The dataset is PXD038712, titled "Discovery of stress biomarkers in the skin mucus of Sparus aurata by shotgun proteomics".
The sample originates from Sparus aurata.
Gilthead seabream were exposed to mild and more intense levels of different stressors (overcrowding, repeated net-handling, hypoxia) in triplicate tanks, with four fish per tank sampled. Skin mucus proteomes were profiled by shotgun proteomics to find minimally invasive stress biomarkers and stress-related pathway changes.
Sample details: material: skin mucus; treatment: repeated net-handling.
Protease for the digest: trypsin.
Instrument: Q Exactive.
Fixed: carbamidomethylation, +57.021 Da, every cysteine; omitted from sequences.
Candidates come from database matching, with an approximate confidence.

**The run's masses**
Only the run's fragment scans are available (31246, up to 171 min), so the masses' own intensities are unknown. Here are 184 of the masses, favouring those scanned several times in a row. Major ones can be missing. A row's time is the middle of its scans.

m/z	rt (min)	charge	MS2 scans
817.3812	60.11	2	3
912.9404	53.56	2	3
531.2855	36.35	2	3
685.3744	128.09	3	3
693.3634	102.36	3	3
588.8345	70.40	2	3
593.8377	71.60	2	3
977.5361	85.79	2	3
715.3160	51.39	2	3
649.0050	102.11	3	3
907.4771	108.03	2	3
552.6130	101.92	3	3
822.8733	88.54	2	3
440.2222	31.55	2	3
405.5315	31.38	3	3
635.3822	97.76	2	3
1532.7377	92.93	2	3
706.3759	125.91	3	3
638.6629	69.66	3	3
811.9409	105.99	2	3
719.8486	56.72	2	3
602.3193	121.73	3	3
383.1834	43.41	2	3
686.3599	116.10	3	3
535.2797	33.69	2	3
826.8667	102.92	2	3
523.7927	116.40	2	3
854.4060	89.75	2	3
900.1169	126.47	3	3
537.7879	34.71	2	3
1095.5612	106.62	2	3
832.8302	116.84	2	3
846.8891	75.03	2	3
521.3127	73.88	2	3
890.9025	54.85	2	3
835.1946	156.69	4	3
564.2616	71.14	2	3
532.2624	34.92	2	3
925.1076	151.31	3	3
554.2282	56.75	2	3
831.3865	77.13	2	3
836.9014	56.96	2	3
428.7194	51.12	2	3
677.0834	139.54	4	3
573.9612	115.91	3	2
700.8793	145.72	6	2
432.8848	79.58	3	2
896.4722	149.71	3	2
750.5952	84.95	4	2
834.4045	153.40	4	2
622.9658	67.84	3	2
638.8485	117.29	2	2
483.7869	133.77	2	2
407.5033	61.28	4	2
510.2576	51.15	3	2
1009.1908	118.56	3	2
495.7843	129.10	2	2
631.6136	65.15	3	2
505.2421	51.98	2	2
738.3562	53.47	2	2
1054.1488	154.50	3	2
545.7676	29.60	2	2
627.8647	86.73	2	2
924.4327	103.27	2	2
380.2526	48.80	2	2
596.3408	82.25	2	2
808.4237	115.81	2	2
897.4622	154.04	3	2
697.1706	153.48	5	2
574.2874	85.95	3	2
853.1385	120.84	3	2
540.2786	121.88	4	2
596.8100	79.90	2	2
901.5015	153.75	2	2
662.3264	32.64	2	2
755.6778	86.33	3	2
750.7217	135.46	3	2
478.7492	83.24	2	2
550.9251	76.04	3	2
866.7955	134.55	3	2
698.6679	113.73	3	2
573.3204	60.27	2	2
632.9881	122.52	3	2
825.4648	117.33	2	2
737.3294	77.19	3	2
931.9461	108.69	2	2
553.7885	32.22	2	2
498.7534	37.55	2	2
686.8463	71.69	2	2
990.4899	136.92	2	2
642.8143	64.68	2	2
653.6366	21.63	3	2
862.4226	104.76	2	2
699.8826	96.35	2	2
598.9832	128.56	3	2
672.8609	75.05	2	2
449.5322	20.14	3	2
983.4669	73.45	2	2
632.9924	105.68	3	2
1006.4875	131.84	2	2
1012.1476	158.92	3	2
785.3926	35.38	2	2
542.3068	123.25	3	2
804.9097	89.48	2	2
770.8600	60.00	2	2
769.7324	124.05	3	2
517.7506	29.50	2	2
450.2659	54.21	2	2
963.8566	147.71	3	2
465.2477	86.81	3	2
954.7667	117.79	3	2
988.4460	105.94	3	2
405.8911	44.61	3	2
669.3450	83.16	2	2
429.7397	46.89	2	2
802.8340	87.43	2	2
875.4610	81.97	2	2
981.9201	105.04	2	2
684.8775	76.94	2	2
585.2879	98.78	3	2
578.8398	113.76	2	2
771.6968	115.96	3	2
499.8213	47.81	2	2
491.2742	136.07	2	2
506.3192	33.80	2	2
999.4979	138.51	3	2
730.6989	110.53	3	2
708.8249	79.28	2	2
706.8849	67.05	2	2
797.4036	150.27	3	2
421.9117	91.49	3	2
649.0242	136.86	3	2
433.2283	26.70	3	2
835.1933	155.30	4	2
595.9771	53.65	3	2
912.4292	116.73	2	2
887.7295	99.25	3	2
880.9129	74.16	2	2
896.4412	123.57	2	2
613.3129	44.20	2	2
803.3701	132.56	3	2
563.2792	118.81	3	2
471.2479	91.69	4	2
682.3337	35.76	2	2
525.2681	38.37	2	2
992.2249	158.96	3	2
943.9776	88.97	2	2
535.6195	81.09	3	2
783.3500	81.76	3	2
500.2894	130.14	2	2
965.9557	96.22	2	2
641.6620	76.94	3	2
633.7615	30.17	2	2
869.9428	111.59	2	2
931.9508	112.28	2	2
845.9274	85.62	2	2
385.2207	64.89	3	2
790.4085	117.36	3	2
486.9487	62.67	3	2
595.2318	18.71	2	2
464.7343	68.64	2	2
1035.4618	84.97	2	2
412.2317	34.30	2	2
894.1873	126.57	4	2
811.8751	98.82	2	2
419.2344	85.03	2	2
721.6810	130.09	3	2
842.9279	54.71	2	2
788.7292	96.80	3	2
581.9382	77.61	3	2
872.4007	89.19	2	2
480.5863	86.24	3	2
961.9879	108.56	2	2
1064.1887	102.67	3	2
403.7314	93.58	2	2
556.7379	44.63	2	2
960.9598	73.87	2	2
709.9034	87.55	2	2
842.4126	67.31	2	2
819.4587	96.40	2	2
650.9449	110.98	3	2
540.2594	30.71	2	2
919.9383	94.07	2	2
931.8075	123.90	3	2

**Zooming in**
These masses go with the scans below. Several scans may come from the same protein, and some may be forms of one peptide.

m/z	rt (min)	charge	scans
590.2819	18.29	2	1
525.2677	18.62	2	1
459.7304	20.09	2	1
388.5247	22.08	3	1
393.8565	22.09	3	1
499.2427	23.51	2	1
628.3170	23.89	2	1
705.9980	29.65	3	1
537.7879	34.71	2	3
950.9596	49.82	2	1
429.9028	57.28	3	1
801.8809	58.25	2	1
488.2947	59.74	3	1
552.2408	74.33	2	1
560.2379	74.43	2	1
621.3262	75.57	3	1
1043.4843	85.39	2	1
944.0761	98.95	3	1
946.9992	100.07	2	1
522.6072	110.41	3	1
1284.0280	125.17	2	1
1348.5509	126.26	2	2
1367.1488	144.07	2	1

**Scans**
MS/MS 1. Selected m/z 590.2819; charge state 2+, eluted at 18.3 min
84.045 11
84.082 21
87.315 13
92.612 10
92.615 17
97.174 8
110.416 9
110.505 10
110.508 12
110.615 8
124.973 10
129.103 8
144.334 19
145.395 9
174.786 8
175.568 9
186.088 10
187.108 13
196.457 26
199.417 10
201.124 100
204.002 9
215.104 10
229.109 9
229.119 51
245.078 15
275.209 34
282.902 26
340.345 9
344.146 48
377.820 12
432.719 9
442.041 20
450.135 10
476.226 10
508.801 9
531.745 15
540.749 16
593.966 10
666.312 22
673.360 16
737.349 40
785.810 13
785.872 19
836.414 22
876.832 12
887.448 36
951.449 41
Leading candidate: VEDVAEM[+15.9949]DKK, probability 99%
Fragment assignments:
201.124: a2
229.119: b2
344.146: b3
951.449: y8
737.349: y6
887.448: y8-CH4SO
275.209: y2
666.312: y5
836.414: y7
84.082: immonium K-NH3
540.749: y9++
531.745: y9-H2O++
245.078: internal-ED
187.108: internal-DV-CO
84.045: immonium E-H2O
476.226: y8++
215.104: internal-DV
129.103: y1-H2O

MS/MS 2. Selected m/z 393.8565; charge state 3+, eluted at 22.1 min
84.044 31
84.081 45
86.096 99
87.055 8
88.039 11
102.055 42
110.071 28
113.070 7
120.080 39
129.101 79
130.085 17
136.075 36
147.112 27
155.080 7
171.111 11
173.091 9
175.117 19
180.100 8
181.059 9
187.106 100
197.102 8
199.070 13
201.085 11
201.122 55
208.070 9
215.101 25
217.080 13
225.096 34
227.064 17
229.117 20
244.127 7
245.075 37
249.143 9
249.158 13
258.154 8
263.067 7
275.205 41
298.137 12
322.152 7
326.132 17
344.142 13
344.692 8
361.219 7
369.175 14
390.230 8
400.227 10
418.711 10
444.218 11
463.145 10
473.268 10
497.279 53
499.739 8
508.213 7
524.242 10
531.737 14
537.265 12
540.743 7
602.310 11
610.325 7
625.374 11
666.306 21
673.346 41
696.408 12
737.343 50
The same neutral mass as scan 1, in a different charge state, but 4 min later. The peaks in common include that scan's b2, b3, y2, y5, y6 and y9++.
Leading candidate: VEDVAEM[+15.9949]DKK, probability 99%
Fragment assignments:
187.106: y3-NH3++
129.101: y1-H2O
201.122: a2
737.343: y6
84.081: immonium K-NH3
102.055: immonium E
275.205: y2
673.346: y6-CH4SO
84.044: immonium E-H2O
147.112: y1
666.306: y5
229.117: b2
326.132: b3-H2O
130.085: y1-NH3
369.175: y6++
531.737: y9-H2O++
344.142: b3
537.265: y4
88.039: immonium D
602.310: y5-CH4SO
418.711: y7++
473.268: y4-CH4SO
463.145: internal-AEM[+15.9949]D
390.230: y3
540.743: y9++

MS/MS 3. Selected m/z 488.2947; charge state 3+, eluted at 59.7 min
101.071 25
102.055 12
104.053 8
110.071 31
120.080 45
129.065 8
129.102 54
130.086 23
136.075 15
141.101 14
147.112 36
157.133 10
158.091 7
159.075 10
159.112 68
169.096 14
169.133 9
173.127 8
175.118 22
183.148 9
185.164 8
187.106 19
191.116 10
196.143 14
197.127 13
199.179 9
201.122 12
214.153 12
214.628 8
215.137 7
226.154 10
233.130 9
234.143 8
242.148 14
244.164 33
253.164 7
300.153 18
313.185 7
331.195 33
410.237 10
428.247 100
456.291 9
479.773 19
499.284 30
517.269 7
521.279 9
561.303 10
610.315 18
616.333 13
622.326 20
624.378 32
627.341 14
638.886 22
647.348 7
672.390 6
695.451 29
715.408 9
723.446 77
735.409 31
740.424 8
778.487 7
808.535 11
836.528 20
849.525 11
Leading candidate: SVLRPAVLQAPPSK, probability 99%
Fragment assignments:
428.247: y4
723.446: b7
159.112: a2
129.102: y1-H2O
147.112: y1
331.195: y3
624.378: b6
499.284: y5
695.451: a7
101.071: immonium Q
130.086: y1-NH3
638.886: y12++
836.528: b8
187.106: b2
610.315: y6-NH3
169.096: b2-H2O
627.341: y6
242.148: internal-LQ
214.153: internal-LQ-CO
808.535: a8
410.237: y4-H2O
456.291: b4
234.143: y2
740.424: y7
214.628: y4++
313.185: y3-H2O

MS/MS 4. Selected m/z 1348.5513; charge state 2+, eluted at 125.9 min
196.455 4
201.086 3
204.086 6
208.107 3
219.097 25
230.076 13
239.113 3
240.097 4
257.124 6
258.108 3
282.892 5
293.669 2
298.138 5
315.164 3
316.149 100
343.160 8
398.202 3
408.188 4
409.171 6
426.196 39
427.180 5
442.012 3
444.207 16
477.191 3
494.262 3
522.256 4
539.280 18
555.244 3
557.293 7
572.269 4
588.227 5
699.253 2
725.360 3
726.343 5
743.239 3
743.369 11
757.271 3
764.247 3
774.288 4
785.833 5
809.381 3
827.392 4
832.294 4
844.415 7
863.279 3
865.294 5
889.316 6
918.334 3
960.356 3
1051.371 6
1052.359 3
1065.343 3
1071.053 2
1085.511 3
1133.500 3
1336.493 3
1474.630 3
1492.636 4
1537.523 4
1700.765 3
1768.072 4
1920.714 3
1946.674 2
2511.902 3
Leading candidate: DNLTLWTSDSCQADGEDSEQQPAE, probability 90%
Fragment assignments:
316.149: y3
426.196: b4-H2O
219.097: y2
539.280: b5-H2O
444.207: b4
230.076: b2
743.369: b6
343.160: b3
844.415: b7
557.293: b5
257.124: internal-QQ
298.138: y3-H2O
427.180: b4-NH3
726.343: b6-NH3
1492.636: b13
240.097: internal-EQ-H2O
827.392: b7-NH3
572.269: y5
1474.630: b13-H2O
315.164: a3
201.086: y2-H2O
725.360: b6-H2O
1133.500: b10
555.244: y5-NH3
258.108: internal-EQ

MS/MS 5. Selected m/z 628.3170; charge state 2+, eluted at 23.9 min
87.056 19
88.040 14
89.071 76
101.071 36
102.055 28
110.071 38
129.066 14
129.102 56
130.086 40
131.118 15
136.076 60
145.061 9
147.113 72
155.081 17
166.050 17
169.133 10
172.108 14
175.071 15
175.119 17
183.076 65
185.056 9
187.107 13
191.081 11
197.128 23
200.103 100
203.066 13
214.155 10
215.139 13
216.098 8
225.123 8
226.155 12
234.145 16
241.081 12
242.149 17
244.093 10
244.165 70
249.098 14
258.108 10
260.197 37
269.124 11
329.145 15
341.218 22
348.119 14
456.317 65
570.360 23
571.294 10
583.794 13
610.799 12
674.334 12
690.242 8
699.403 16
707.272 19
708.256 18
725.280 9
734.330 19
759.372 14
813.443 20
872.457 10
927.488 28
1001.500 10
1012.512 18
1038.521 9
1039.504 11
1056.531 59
Leading candidate: AQENNENPVIK, probability 99%
Fragment assignments:
200.103: b2
147.113: y1
183.076: b2-NH3
456.317: y4
1056.531: y9
129.102: y1-H2O
130.086: y1-NH3
260.197: y2
101.071: immonium Q
927.488: y8
102.055: immonium E
570.360: y5
813.443: y7
87.056: immonium N
699.403: y6
329.145: b3
172.108: a2
583.794: y10-H2O++
1039.504: y9-NH3
1038.521: y9-H2O

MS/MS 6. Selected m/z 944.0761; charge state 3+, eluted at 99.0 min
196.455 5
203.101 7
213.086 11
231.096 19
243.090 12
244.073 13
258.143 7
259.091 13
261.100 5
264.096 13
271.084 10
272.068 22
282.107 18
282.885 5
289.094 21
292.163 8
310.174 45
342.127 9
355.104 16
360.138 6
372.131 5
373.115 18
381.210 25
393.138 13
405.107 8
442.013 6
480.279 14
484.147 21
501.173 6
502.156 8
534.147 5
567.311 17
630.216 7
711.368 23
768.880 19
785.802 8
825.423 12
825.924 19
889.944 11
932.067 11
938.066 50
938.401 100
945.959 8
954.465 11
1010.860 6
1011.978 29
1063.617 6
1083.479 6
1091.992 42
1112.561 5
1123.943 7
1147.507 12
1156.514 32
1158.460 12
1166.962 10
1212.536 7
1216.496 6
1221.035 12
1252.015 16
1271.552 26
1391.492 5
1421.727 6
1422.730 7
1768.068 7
Leading candidate: QCTEECDEELDNEDRNLLSVAYK, probability 99%
Fragment assignments:
938.401: p-NH3+++
938.066: p-H2O+++
310.174: y2
1091.992: y18++
1156.514: y19++
1011.978: y17++
1271.552: y21++
381.210: y3
711.368: y12++
272.068: b2-NH3
289.094: b2
825.924: y14++ isotope
231.096: internal-TE
768.880: y13++
373.115: b3-NH3
567.311: y5
1252.015: b21-H2O++
480.279: y4
259.091: internal-EE
825.423: y14++
1147.507: y19-H2O++
1221.035: y20++
954.465: y16++
213.086: internal-TE-H2O
889.944: y15++
1166.962: b19-H2O++
271.084: b2-H2O
342.127: internal-TEE-H2O
292.163: y2-H2O
945.959: y16-NH3++
502.156: b4-NH3
405.107: internal-ECD
1422.730: y12 isotope
630.216: b5-H2O
1123.943: b18-NH3++
258.143: internal-SVA
203.101: internal-TE-CO
1216.496: b20-H2O++
360.138: internal-TEE
1421.727: y12
1083.479: y18-NH3++
501.173: b4-H2O
1010.860: b16-NH3++
1063.617: y9
261.100: a2
534.147: internal-EECD
372.131: b3-H2O

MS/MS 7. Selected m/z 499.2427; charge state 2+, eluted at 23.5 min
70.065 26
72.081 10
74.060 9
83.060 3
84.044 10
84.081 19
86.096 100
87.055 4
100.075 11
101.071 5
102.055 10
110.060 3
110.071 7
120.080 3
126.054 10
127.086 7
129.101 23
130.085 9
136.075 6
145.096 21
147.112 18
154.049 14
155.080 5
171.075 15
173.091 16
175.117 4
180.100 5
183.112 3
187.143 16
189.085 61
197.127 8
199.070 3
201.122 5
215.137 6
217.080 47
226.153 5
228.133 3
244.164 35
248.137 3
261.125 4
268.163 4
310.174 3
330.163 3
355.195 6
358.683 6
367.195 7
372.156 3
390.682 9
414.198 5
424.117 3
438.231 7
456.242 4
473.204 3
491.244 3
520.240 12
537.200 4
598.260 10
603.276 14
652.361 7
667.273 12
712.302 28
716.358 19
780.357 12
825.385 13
Leading candidate: ATINCAGYK, probability 99%
Fragment assignments:
86.096: immonium L/I
712.302: y6
129.101: y1-H2O
145.096: a2
84.081: immonium K-NH3
147.112: y1
173.091: b2
825.385: y7
598.260: y5
74.060: immonium T
130.085: y1-NH3
367.195: y3
438.231: y4
136.075: immonium Y
155.080: b2-H2O
268.163: b3-H2O
87.055: immonium N
310.174: y2
Likely co-fragmented peptide: SELM[+15.9949]M[+15.9949]EPK, 2+, precursor 498.72. Ions: b2 217.080, y2 244.164, b3 330.163, y4 520.240, y5 667.273, y6 780.357

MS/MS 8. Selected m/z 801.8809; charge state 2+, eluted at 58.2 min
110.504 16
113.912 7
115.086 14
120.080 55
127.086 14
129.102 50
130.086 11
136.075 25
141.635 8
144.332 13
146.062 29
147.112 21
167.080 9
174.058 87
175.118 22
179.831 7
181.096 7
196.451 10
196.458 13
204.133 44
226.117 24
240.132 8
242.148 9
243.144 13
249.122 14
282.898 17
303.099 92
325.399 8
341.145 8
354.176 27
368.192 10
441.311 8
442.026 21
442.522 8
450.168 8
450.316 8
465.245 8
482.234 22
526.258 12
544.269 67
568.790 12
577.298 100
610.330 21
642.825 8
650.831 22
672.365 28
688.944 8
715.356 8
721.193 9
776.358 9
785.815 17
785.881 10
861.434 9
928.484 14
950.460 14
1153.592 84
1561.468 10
Leading candidate: [+42.0106]-MEFPQQQKPAGDGK, probability 99%
Fragment assignments:
577.298: y11++
303.099: b2
174.058: b1
1153.592: y11
544.269: y6
120.080: immonium F
129.102: y1-H2O
204.133: y2
146.062: a1
672.365: y7
354.176: internal-PQQ
226.117: internal-PQ
650.831: y12++
482.234: internal-PQQQ
147.112: y1
610.330: internal-PQQQK
928.484: y9
526.258: y6-H2O
568.790: y11-NH3++
130.086: y1-NH3
450.168: b3
341.145: internal-PAGD
715.356: y13++

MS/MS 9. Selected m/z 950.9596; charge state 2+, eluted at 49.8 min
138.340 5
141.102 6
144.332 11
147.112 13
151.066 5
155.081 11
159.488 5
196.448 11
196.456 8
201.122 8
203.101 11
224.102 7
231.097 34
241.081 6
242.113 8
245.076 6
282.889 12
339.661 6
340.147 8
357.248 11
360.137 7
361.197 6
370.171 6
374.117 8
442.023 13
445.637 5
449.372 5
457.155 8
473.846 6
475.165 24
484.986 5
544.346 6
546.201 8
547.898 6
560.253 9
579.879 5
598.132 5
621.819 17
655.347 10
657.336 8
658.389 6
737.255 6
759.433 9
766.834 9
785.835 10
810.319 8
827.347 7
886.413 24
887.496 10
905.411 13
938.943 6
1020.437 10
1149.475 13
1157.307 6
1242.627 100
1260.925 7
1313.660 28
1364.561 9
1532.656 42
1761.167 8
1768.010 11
Leading candidate: TEEDIAPEEQTNQVAVK, probability 99%
Fragment assignments:
1242.627: y11
231.097: b2
1313.660: y12
475.165: b4
621.819: y11++
147.112: y1
203.101: a2
887.496: y8
759.433: y7
374.117: internal-EED
457.155: b4-H2O
657.336: y12++
360.137: b3
544.346: y5
658.389: y6
245.076: internal-ED

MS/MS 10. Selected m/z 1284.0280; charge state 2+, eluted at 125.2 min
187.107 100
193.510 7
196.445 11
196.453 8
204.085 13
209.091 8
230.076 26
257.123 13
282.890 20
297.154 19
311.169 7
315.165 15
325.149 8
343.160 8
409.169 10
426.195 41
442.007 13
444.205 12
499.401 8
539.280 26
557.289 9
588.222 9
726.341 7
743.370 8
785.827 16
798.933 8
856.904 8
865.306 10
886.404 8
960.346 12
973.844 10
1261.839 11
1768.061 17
Against scan 4, this peptide measures about 129.05 Da lighter. Shared peaks include that scan's b2, b3, b4, b5 and b6. Moved by the same mass: that scan's y3 to 187.107 (y2 here).
Leading candidate: DNLTLWTSDSCQADGEDSEQQPA, probability 90%
Fragment assignments:
187.107: y2
426.195: b4-H2O
539.280: b5-H2O
230.076: b2
297.154: y3-H2O
315.165: y3
257.123: internal-QQ
444.205: b4
557.289: b5
743.370: b6
343.160: b3
325.149: b3-H2O
726.341: b6-NH3

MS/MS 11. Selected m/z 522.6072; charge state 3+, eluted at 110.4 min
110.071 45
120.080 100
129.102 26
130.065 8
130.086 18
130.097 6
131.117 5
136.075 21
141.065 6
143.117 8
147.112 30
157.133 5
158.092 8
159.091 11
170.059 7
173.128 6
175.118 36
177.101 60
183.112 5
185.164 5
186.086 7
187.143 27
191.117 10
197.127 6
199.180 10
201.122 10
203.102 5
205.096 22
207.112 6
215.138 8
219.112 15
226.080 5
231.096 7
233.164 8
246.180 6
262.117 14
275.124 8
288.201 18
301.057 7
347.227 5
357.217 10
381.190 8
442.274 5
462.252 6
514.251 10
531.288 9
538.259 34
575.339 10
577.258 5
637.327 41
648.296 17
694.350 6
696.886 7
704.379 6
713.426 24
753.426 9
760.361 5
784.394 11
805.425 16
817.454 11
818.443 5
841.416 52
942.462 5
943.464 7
Leading candidate: KAFDDAITELDSIK, probability 99%
Fragment assignments:
120.080: immonium F
147.112: y1
129.102: y1-H2O
130.086: y1-NH3
648.296: b6
805.425: y7
575.339: y5
381.190: b7++
704.379: y6
462.252: y4
183.112: b2-NH3
347.227: y3
577.258: b5
Likely co-fragmented peptide: GFGFVSFER, 2+, precursor 523.26. Ions: y1 175.118, b2 205.096, b3 262.117, y4 538.259, y5 637.327, y6 784.394, y7 841.416

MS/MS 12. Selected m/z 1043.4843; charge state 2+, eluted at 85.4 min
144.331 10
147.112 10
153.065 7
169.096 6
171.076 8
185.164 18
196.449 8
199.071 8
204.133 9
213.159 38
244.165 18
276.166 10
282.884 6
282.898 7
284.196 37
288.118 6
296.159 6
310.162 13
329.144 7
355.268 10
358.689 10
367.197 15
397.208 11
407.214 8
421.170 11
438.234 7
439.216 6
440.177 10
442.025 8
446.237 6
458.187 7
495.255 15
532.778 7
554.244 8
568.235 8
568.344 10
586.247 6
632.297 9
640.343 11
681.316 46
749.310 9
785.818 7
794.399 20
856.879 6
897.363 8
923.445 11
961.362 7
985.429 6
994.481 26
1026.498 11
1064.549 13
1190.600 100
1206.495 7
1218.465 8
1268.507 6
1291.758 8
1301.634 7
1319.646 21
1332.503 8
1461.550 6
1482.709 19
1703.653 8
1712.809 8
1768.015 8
Leading candidate: ESASTQYEPVAEIGEGAYGK, probability 99%
Fragment assignments:
1190.600: y12
681.316: y7
994.481: y10
1319.646: y13
794.399: y8
1482.709: y14
495.255: y5
367.197: y3
421.170: internal-QYE
397.208: internal-EPVA
923.445: y9
147.112: y1
749.310: b7-H2O
204.133: y2
199.071: b2-H2O
438.234: y4
1301.634: y13-H2O
458.187: b5-H2O
586.247: b6-H2O
288.118: b3
Likely co-fragmented peptide: VLAVNQENEQM[+15.9949]MEDYEK, 2+, precursor 1043.46. Ions: b2 213.159, b3 284.196, y3 439.216, y4 554.244, y7 961.362, y9 1218.465, y10 1332.503, y11 1461.550, y13 1703.653

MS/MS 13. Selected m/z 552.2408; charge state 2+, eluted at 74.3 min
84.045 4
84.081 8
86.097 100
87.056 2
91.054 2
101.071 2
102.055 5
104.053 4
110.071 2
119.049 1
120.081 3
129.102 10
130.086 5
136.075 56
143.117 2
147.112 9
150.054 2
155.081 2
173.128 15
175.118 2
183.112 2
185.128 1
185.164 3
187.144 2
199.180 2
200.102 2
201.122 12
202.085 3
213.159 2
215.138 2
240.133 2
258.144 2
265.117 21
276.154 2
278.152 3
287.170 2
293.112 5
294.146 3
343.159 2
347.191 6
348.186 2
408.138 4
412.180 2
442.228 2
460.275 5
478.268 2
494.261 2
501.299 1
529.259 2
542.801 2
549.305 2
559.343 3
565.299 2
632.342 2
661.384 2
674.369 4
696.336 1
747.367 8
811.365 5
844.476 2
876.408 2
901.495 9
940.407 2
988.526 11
Leading candidate: YEDM[+15.9949]ASLMK, probability 60%; else YEDMASLM[+15.9949]K, probability 40%
Fragment assignments (first sequence):
86.097: immonium L/I
136.075: immonium Y
265.117: a2
129.102: y1-H2O
147.112: y1
747.367: y7-CH4SO
84.081: immonium K-NH3
130.086: y1-NH3
811.365: y7
293.112: b2
102.055: immonium E
408.138: b3
84.045: immonium E-H2O
104.053: immonium M
278.152: y2
876.408: y8-CH4SO
940.407: y8
632.342: y6-CH4SO
478.268: y4
549.305: y5
696.336: y6
Likely co-fragmented peptide: ISGGLDVLAEK, 2+, precursor 551.31. Ions: b2 201.122, b3 258.144, y2 276.154, y3 347.191, y4 460.275, y5 559.343, y6 674.369, y8 844.476, y9 901.495, y10 988.526

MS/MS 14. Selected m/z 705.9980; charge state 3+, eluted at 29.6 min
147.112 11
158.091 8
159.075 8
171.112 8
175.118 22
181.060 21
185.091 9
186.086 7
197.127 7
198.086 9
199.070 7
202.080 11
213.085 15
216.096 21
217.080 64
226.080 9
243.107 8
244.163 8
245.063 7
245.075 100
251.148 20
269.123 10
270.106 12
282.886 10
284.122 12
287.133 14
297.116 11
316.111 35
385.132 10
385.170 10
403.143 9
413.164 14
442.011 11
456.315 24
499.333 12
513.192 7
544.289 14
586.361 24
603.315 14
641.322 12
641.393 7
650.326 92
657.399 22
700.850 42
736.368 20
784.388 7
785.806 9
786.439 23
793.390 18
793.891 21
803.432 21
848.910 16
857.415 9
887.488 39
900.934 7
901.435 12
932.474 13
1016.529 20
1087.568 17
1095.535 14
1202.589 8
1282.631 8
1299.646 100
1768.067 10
Leading candidate: DEASQNATPDAETEASPVKR, probability 99%
Fragment assignments:
1299.646: y12
245.075: b2
650.326: y12++
217.080: a2
700.850: y13++
887.488: y8
316.111: b3
586.361: y5
786.439: y7
175.118: y1
657.399: y6
216.096: internal-SQ
793.891: y15++ isotope
1016.529: y9
736.368: y14++
793.390: y15++
1087.568: y10
848.910: y16-NH3++
213.085: internal-PD
287.133: internal-ASQ
544.289: y10++
413.164: internal-PDAE
641.322: y12-H2O++
499.333: y4
284.122: internal-PDA
901.435: y17++ isotope
385.132: b4-H2O
385.170: internal-ATPD
269.123: internal-ASQ-H2O
185.091: internal-SP
857.415: y16++
403.143: b4
198.086: internal-SQ-H2O
158.091: y1-NH3
159.075: internal-AS
1202.589: y11
243.107: internal-QN
900.934: y17++
197.127: internal-PV
784.388: y15-H2O++
513.192: b5-H2O
186.086: internal-NA
Likely co-fragmented peptide: NSNYESIQQTAR, 2+, precursor 705.83. Ions: b2 202.080, y5 603.315, y7 803.432, y8 932.474, y9 1095.535

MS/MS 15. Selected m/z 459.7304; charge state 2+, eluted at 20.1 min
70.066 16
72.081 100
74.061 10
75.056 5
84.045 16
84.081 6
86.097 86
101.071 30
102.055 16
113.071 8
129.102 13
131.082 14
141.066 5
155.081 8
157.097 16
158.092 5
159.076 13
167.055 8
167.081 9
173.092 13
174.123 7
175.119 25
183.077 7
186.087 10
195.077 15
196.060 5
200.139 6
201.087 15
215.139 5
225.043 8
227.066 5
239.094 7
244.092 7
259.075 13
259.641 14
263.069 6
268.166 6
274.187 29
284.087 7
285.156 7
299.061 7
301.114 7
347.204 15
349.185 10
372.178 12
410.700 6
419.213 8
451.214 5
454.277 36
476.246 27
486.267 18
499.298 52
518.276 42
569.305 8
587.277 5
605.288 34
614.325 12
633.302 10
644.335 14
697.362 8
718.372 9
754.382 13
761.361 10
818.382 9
Leading candidate: EAIEETAR, probability 99%
Fragment assignments:
86.097: immonium L/I
605.288: y5
476.246: y4
175.119: y1
84.045: immonium E-H2O
102.055: a1
201.087: b2
347.204: y3
173.092: a2
372.178: internal-IEE
74.061: immonium T
718.372: y6
183.077: b2-H2O
158.092: y1-NH3
451.214: p-NH3++
587.277: y5-H2O

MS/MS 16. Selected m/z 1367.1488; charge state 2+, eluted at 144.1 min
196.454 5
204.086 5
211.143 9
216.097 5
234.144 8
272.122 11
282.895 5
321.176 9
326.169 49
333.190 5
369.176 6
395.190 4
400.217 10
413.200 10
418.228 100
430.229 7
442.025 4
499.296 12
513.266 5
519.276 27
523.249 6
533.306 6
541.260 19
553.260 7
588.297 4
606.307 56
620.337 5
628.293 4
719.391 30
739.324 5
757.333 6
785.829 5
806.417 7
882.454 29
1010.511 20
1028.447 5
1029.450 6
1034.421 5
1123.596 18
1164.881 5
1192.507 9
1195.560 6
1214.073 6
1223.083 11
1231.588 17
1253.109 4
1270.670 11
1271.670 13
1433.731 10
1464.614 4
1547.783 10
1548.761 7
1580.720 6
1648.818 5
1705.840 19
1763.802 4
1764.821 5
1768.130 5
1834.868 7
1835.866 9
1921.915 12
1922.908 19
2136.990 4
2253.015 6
Leading candidate: DGVPLDSQSEGTNYFLQYISTPSSK, probability 99%
Fragment assignments:
418.228: y4
606.307: y6
326.169: internal-PLD
719.391: y7
882.454: y8
519.276: y5
1010.511: y9
1922.908: y17 isotope
1705.840: y15
541.260: internal-PLDSQ
1123.596: y10
1231.588: y22++
1271.670: y11 isotope
1921.915: y17
1223.083: y22-NH3++
1270.670: y11
272.122: b3
413.200: internal-PLDS
1433.731: y12
400.217: y4-H2O
211.143: internal-PL
1835.866: y16 isotope
321.176: y3
234.144: y2
1834.868: y16
369.176: b4
1029.450: b10 isotope
1648.818: y14
216.097: internal-SQ
1028.447: b10
2136.990: y19
588.297: y6-H2O
628.293: internal-PLDSQS

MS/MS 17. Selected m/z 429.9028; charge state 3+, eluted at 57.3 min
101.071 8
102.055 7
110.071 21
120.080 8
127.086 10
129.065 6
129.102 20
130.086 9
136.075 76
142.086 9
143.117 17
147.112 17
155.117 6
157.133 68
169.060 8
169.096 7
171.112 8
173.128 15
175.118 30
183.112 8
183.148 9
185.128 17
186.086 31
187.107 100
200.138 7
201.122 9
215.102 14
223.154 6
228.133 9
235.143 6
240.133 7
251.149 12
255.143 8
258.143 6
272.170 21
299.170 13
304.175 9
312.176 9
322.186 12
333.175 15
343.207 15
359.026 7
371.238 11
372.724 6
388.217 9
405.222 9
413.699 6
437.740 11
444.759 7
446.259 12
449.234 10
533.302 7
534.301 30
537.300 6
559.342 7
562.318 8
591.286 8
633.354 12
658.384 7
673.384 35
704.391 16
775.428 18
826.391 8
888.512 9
Leading candidate: DVGQLAAALHHR, probability 99%
Fragment assignments:
187.107: a2
175.118: y1
110.071: immonium H
775.428: y7
704.391: y6
215.102: b2
299.170: internal-GQL
322.186: internal-ALH
633.354: y5
449.234: y3
312.176: y2
388.217: y7++
888.512: y8
101.071: immonium Q
562.318: y4
444.759: y8++
537.300: y10++

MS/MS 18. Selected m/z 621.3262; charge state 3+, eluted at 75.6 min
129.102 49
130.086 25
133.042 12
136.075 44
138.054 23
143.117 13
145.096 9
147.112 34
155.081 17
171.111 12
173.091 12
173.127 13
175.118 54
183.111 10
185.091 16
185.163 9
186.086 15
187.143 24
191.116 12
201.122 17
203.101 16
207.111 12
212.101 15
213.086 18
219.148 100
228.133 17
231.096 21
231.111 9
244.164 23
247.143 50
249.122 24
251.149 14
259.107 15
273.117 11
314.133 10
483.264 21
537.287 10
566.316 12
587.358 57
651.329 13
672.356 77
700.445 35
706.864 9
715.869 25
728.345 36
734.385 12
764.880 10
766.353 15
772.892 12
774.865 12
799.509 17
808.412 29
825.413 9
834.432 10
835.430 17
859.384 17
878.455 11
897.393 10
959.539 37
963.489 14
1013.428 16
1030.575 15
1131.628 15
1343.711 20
Leading candidate: VFANSPDTACVIGLNRK, probability 99%
Fragment assignments:
219.148: a2
672.356: y12++
587.358: y5
247.143: b2
129.102: y1-H2O
959.539: y8
700.445: y6
147.112: y1
808.412: y15++
130.086: y1-NH3
715.869: y13++
1343.711: y12
213.086: internal-PD
799.509: y7
155.081: internal-TA-H2O
228.133: internal-LN
185.091: internal-SP
186.086: internal-AN
1030.575: y9
1131.628: y10
143.117: internal-IG-CO
566.316: y10++
133.042: immonium C(cam)
173.091: internal-TA
171.111: internal-IG
772.892: y14++
273.117: internal-ANS
314.133: internal-PDT
706.864: y13-H2O++
145.096: internal-TA-CO

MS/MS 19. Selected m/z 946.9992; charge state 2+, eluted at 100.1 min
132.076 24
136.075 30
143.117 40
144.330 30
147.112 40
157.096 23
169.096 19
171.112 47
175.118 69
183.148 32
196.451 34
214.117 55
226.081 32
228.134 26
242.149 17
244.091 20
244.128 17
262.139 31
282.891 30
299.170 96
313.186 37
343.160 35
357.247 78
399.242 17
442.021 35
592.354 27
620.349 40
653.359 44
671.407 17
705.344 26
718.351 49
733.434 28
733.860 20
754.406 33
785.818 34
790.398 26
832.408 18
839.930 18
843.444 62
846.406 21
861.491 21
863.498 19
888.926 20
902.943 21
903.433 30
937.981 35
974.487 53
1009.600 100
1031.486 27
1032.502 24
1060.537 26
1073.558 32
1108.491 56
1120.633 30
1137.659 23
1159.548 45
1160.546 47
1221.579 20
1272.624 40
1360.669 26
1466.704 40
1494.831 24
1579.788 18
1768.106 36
Leading candidate: VNVLGHLQQGGAPSPFDR isolated at M+1, probability 99%
Fragment assignments:
175.118: y1
214.117: b2
718.351: y6
1160.546: y11 isotope
1159.548: y11
1466.704: y14
620.349: b6
1272.624: y12
313.186: b3
937.981: p-NH3++
903.433: y9
733.434: b7
592.354: a6
1031.486: y10
705.344: y13++
790.398: y15++
846.406: y8
861.491: b8
733.860: y14++
1579.788: y15
839.930: y16++

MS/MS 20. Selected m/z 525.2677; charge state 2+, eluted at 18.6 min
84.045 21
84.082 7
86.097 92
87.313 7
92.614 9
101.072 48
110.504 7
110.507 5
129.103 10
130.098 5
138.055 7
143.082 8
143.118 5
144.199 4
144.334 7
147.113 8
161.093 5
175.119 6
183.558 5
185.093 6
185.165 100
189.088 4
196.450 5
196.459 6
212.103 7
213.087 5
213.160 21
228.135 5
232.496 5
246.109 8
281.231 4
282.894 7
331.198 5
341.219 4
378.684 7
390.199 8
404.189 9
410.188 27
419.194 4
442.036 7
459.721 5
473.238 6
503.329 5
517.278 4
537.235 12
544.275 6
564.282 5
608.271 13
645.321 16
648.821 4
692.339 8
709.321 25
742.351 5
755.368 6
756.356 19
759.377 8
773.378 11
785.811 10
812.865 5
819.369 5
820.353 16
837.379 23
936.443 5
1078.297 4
Leading candidate: LVQTAM[+15.9949]NEK, probability 99%
Fragment assignments:
185.165: a2
86.097: immonium L/I
101.072: immonium Q
410.188: y7-H2O++
709.321: y6
837.379: y7
84.045: immonium E-H2O
213.160: b2
645.321: y6-CH4SO
820.353: y7-NH3
608.271: y5
537.235: y4
773.378: y7-CH4SO
129.103: y1-H2O
147.113: y1
390.199: y3
84.082: immonium K-NH3
473.238: y4-CH4SO
544.275: y5-CH4SO
936.443: y8
819.369: y7-H2O
459.721: y8-H2O++
228.135: internal-VQ
419.194: y7++
341.219: b3

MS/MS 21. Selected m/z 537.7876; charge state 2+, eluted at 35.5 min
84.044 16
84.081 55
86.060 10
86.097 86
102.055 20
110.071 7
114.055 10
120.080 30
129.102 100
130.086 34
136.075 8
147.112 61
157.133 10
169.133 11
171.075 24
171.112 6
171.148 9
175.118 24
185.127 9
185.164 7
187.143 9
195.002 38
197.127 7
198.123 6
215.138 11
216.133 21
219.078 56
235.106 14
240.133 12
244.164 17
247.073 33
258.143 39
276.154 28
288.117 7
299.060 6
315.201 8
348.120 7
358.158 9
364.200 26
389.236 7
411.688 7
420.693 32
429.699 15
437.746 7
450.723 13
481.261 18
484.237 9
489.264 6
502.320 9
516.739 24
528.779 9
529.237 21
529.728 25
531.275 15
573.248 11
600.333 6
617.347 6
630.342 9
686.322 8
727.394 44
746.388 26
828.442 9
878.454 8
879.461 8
Leading candidate: [+42.0106]-ASKEDLIEK, probability 99%
Fragment assignments:
129.102: y1-H2O
86.097: immonium L/I
147.112: y1
84.081: immonium K-NH3
258.143: y2-H2O
130.086: y1-NH3
276.154: y2
746.388: y6
102.055: immonium E
481.261: y8++
84.044: immonium E-H2O
573.248: b5
114.055: b1
86.060: a1
358.158: internal-EDL
528.779: p-H2O++
502.320: y4
389.236: y3
437.746: y7++
617.347: y5

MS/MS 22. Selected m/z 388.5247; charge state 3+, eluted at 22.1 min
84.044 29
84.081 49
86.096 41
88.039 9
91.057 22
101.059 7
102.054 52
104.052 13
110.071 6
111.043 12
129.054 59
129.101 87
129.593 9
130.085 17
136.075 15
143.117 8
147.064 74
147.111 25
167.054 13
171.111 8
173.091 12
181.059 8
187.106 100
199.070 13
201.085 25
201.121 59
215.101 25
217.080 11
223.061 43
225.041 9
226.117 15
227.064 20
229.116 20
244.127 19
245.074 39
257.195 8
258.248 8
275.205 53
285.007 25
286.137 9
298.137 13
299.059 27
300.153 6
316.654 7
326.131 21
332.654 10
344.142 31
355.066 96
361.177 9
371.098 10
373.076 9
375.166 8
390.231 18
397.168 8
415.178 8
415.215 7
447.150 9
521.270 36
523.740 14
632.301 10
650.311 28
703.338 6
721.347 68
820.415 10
Relative to scan 2, the neutral mass is about 16.00 Da lighter. Shared peaks include scan 2's b2, b3, y1, y2 and y3. Shifted by that mass, divided by the ion's charge: that scan's y4 to 521.270, y5 to 650.311, y6 to 721.347, y6++ to 361.177.
Leading candidate: VEDVAEMDKK, probability 99%
Fragment assignments:
187.106: y3-NH3++
129.101: y1-H2O
721.347: y6
201.121: a2
275.205: y2
102.054: immonium E
84.081: immonium K-NH3
521.270: y4
344.142: b3
84.044: immonium E-H2O
650.311: y5
147.111: y1
326.131: b3-H2O
229.116: b2
390.231: y3
130.085: y1-NH3
523.740: y9-H2O++
104.052: immonium M
632.301: y5-H2O
820.415: y7
447.150: internal-AEMD
286.137: internal-DVA
361.177: y6++
129.593: y2-NH3++
88.039: immonium D
257.195: y2-H2O
415.178: internal-EDVA
375.166: internal-MDK
316.654: y5-H2O++
300.153: internal-VAE
703.338: y6-H2O

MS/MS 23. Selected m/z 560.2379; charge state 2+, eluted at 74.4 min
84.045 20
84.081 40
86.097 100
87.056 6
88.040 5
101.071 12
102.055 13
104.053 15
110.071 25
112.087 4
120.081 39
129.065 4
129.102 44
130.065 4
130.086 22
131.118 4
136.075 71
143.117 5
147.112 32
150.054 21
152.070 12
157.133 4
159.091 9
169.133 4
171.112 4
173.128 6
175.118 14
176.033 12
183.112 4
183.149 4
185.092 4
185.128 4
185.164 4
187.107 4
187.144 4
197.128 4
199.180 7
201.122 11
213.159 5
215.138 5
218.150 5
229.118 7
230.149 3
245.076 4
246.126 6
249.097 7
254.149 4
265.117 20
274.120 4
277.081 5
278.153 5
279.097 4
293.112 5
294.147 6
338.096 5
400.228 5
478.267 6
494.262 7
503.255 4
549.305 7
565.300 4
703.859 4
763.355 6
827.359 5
Leading candidate: YEDM[+15.9949]ASLM[+15.9949]K, probability 99%
Fragment assignments:
86.097: immonium L/I
136.075: immonium Y
129.102: y1-H2O
84.081: immonium K-NH3
147.112: y1
130.086: y1-NH3
265.117: a2
84.045: immonium E-H2O
104.053: immonium M
102.055: immonium E
494.262: y4
294.147: y2
88.040: immonium D
293.112: b2
827.359: y7
565.300: y5
230.149: y2-CH4SO

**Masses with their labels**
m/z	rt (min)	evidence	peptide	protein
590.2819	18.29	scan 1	VEDVAEM[+15.9949]DKK	PYGL
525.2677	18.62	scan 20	LVQTAM[+15.9949]NEK	PFKL
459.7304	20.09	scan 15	EAIEETAR	PYGL
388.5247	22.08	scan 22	VEDVAEMDKK	PYGL
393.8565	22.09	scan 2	VEDVAEM[+15.9949]DKK	PYGL
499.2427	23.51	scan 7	ATINCAGYK	NIBAN2
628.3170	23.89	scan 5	AQENNENPVIK	PDS5A
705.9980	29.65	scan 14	DEASQNATPDAETEASPVKR	PDS5A
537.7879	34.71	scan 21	[+42.0106]-ASKEDLIEK	ywhaz
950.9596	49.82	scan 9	TEEDIAPEEQTNQVAVK	SASH3
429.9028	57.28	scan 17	DVGQLAAALHHR	RANBP3
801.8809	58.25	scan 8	[+42.0106]-MEFPQQQKPAGDGK	PDS5A
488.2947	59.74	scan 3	SVLRPAVLQAPPSK	RANBP3
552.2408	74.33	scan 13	YEDM[+15.9949]ASLMK (site uncertain)	ywhaz
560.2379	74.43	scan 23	YEDM[+15.9949]ASLM[+15.9949]K	ywhaz
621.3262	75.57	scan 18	VFANSPDTACVIGLNRK	PFKL
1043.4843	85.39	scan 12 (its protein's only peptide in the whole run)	ESASTQYEPVAEIGEGAYGK	CDK6 (rests on one peptide)
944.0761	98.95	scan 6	QCTEECDEELDNEDRNLLSVAYK	ywhaz
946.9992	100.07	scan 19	VNVLGHLQQGGAPSPFDR isolated at M+1	PFKL
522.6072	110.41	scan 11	KAFDDAITELDSIK	ywhaz
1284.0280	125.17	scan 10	DNLTLWTSDSCQADGEDSEQQPA	ywhaz
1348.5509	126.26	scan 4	DNLTLWTSDSCQADGEDSEQQPAE	ywhaz
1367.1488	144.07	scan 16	DGVPLDSQSEGTNYFLQYISTPSSK	RANBP3

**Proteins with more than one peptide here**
- Scans 1, 2, 15 and 22: 2 peptides of Alpha-1,4 glucan phosphorylase (PYGL, A0A671WEA0). These scans cover residues 714-723 and 841-848 of its 853 residues.
- Scans 3, 16 and 17: 3 peptides of Ran-binding protein 3 (RANBP3, A0A671YWR8). These scans cover residues 151-164, 258-282 and 473-484 of its 547 residues.
- Scans 4, 6, 10, 11, 13, 21 and 23: 6 peptides of 14-3-3 domain-containing protein (ywhaz, A0A671TNW1). These scans cover residues 2-10, 20-51, 195-208 and 224-247 of its 247 residues.
- Scans 5, 8 and 14: 3 peptides of PDS5 cohesin associated factor A (PDS5A, A0A671TFZ7). These scans cover residues 1-14, 1190-1200 and 1207-1226 of its 1367 residues.
- Scans 18, 19 and 20: 3 peptides of ATP-dependent 6-phosphofructokinase (PFKL, A0A671Z490). These scans cover residues 359-367, 657-674 and 701-717 of its 782 residues.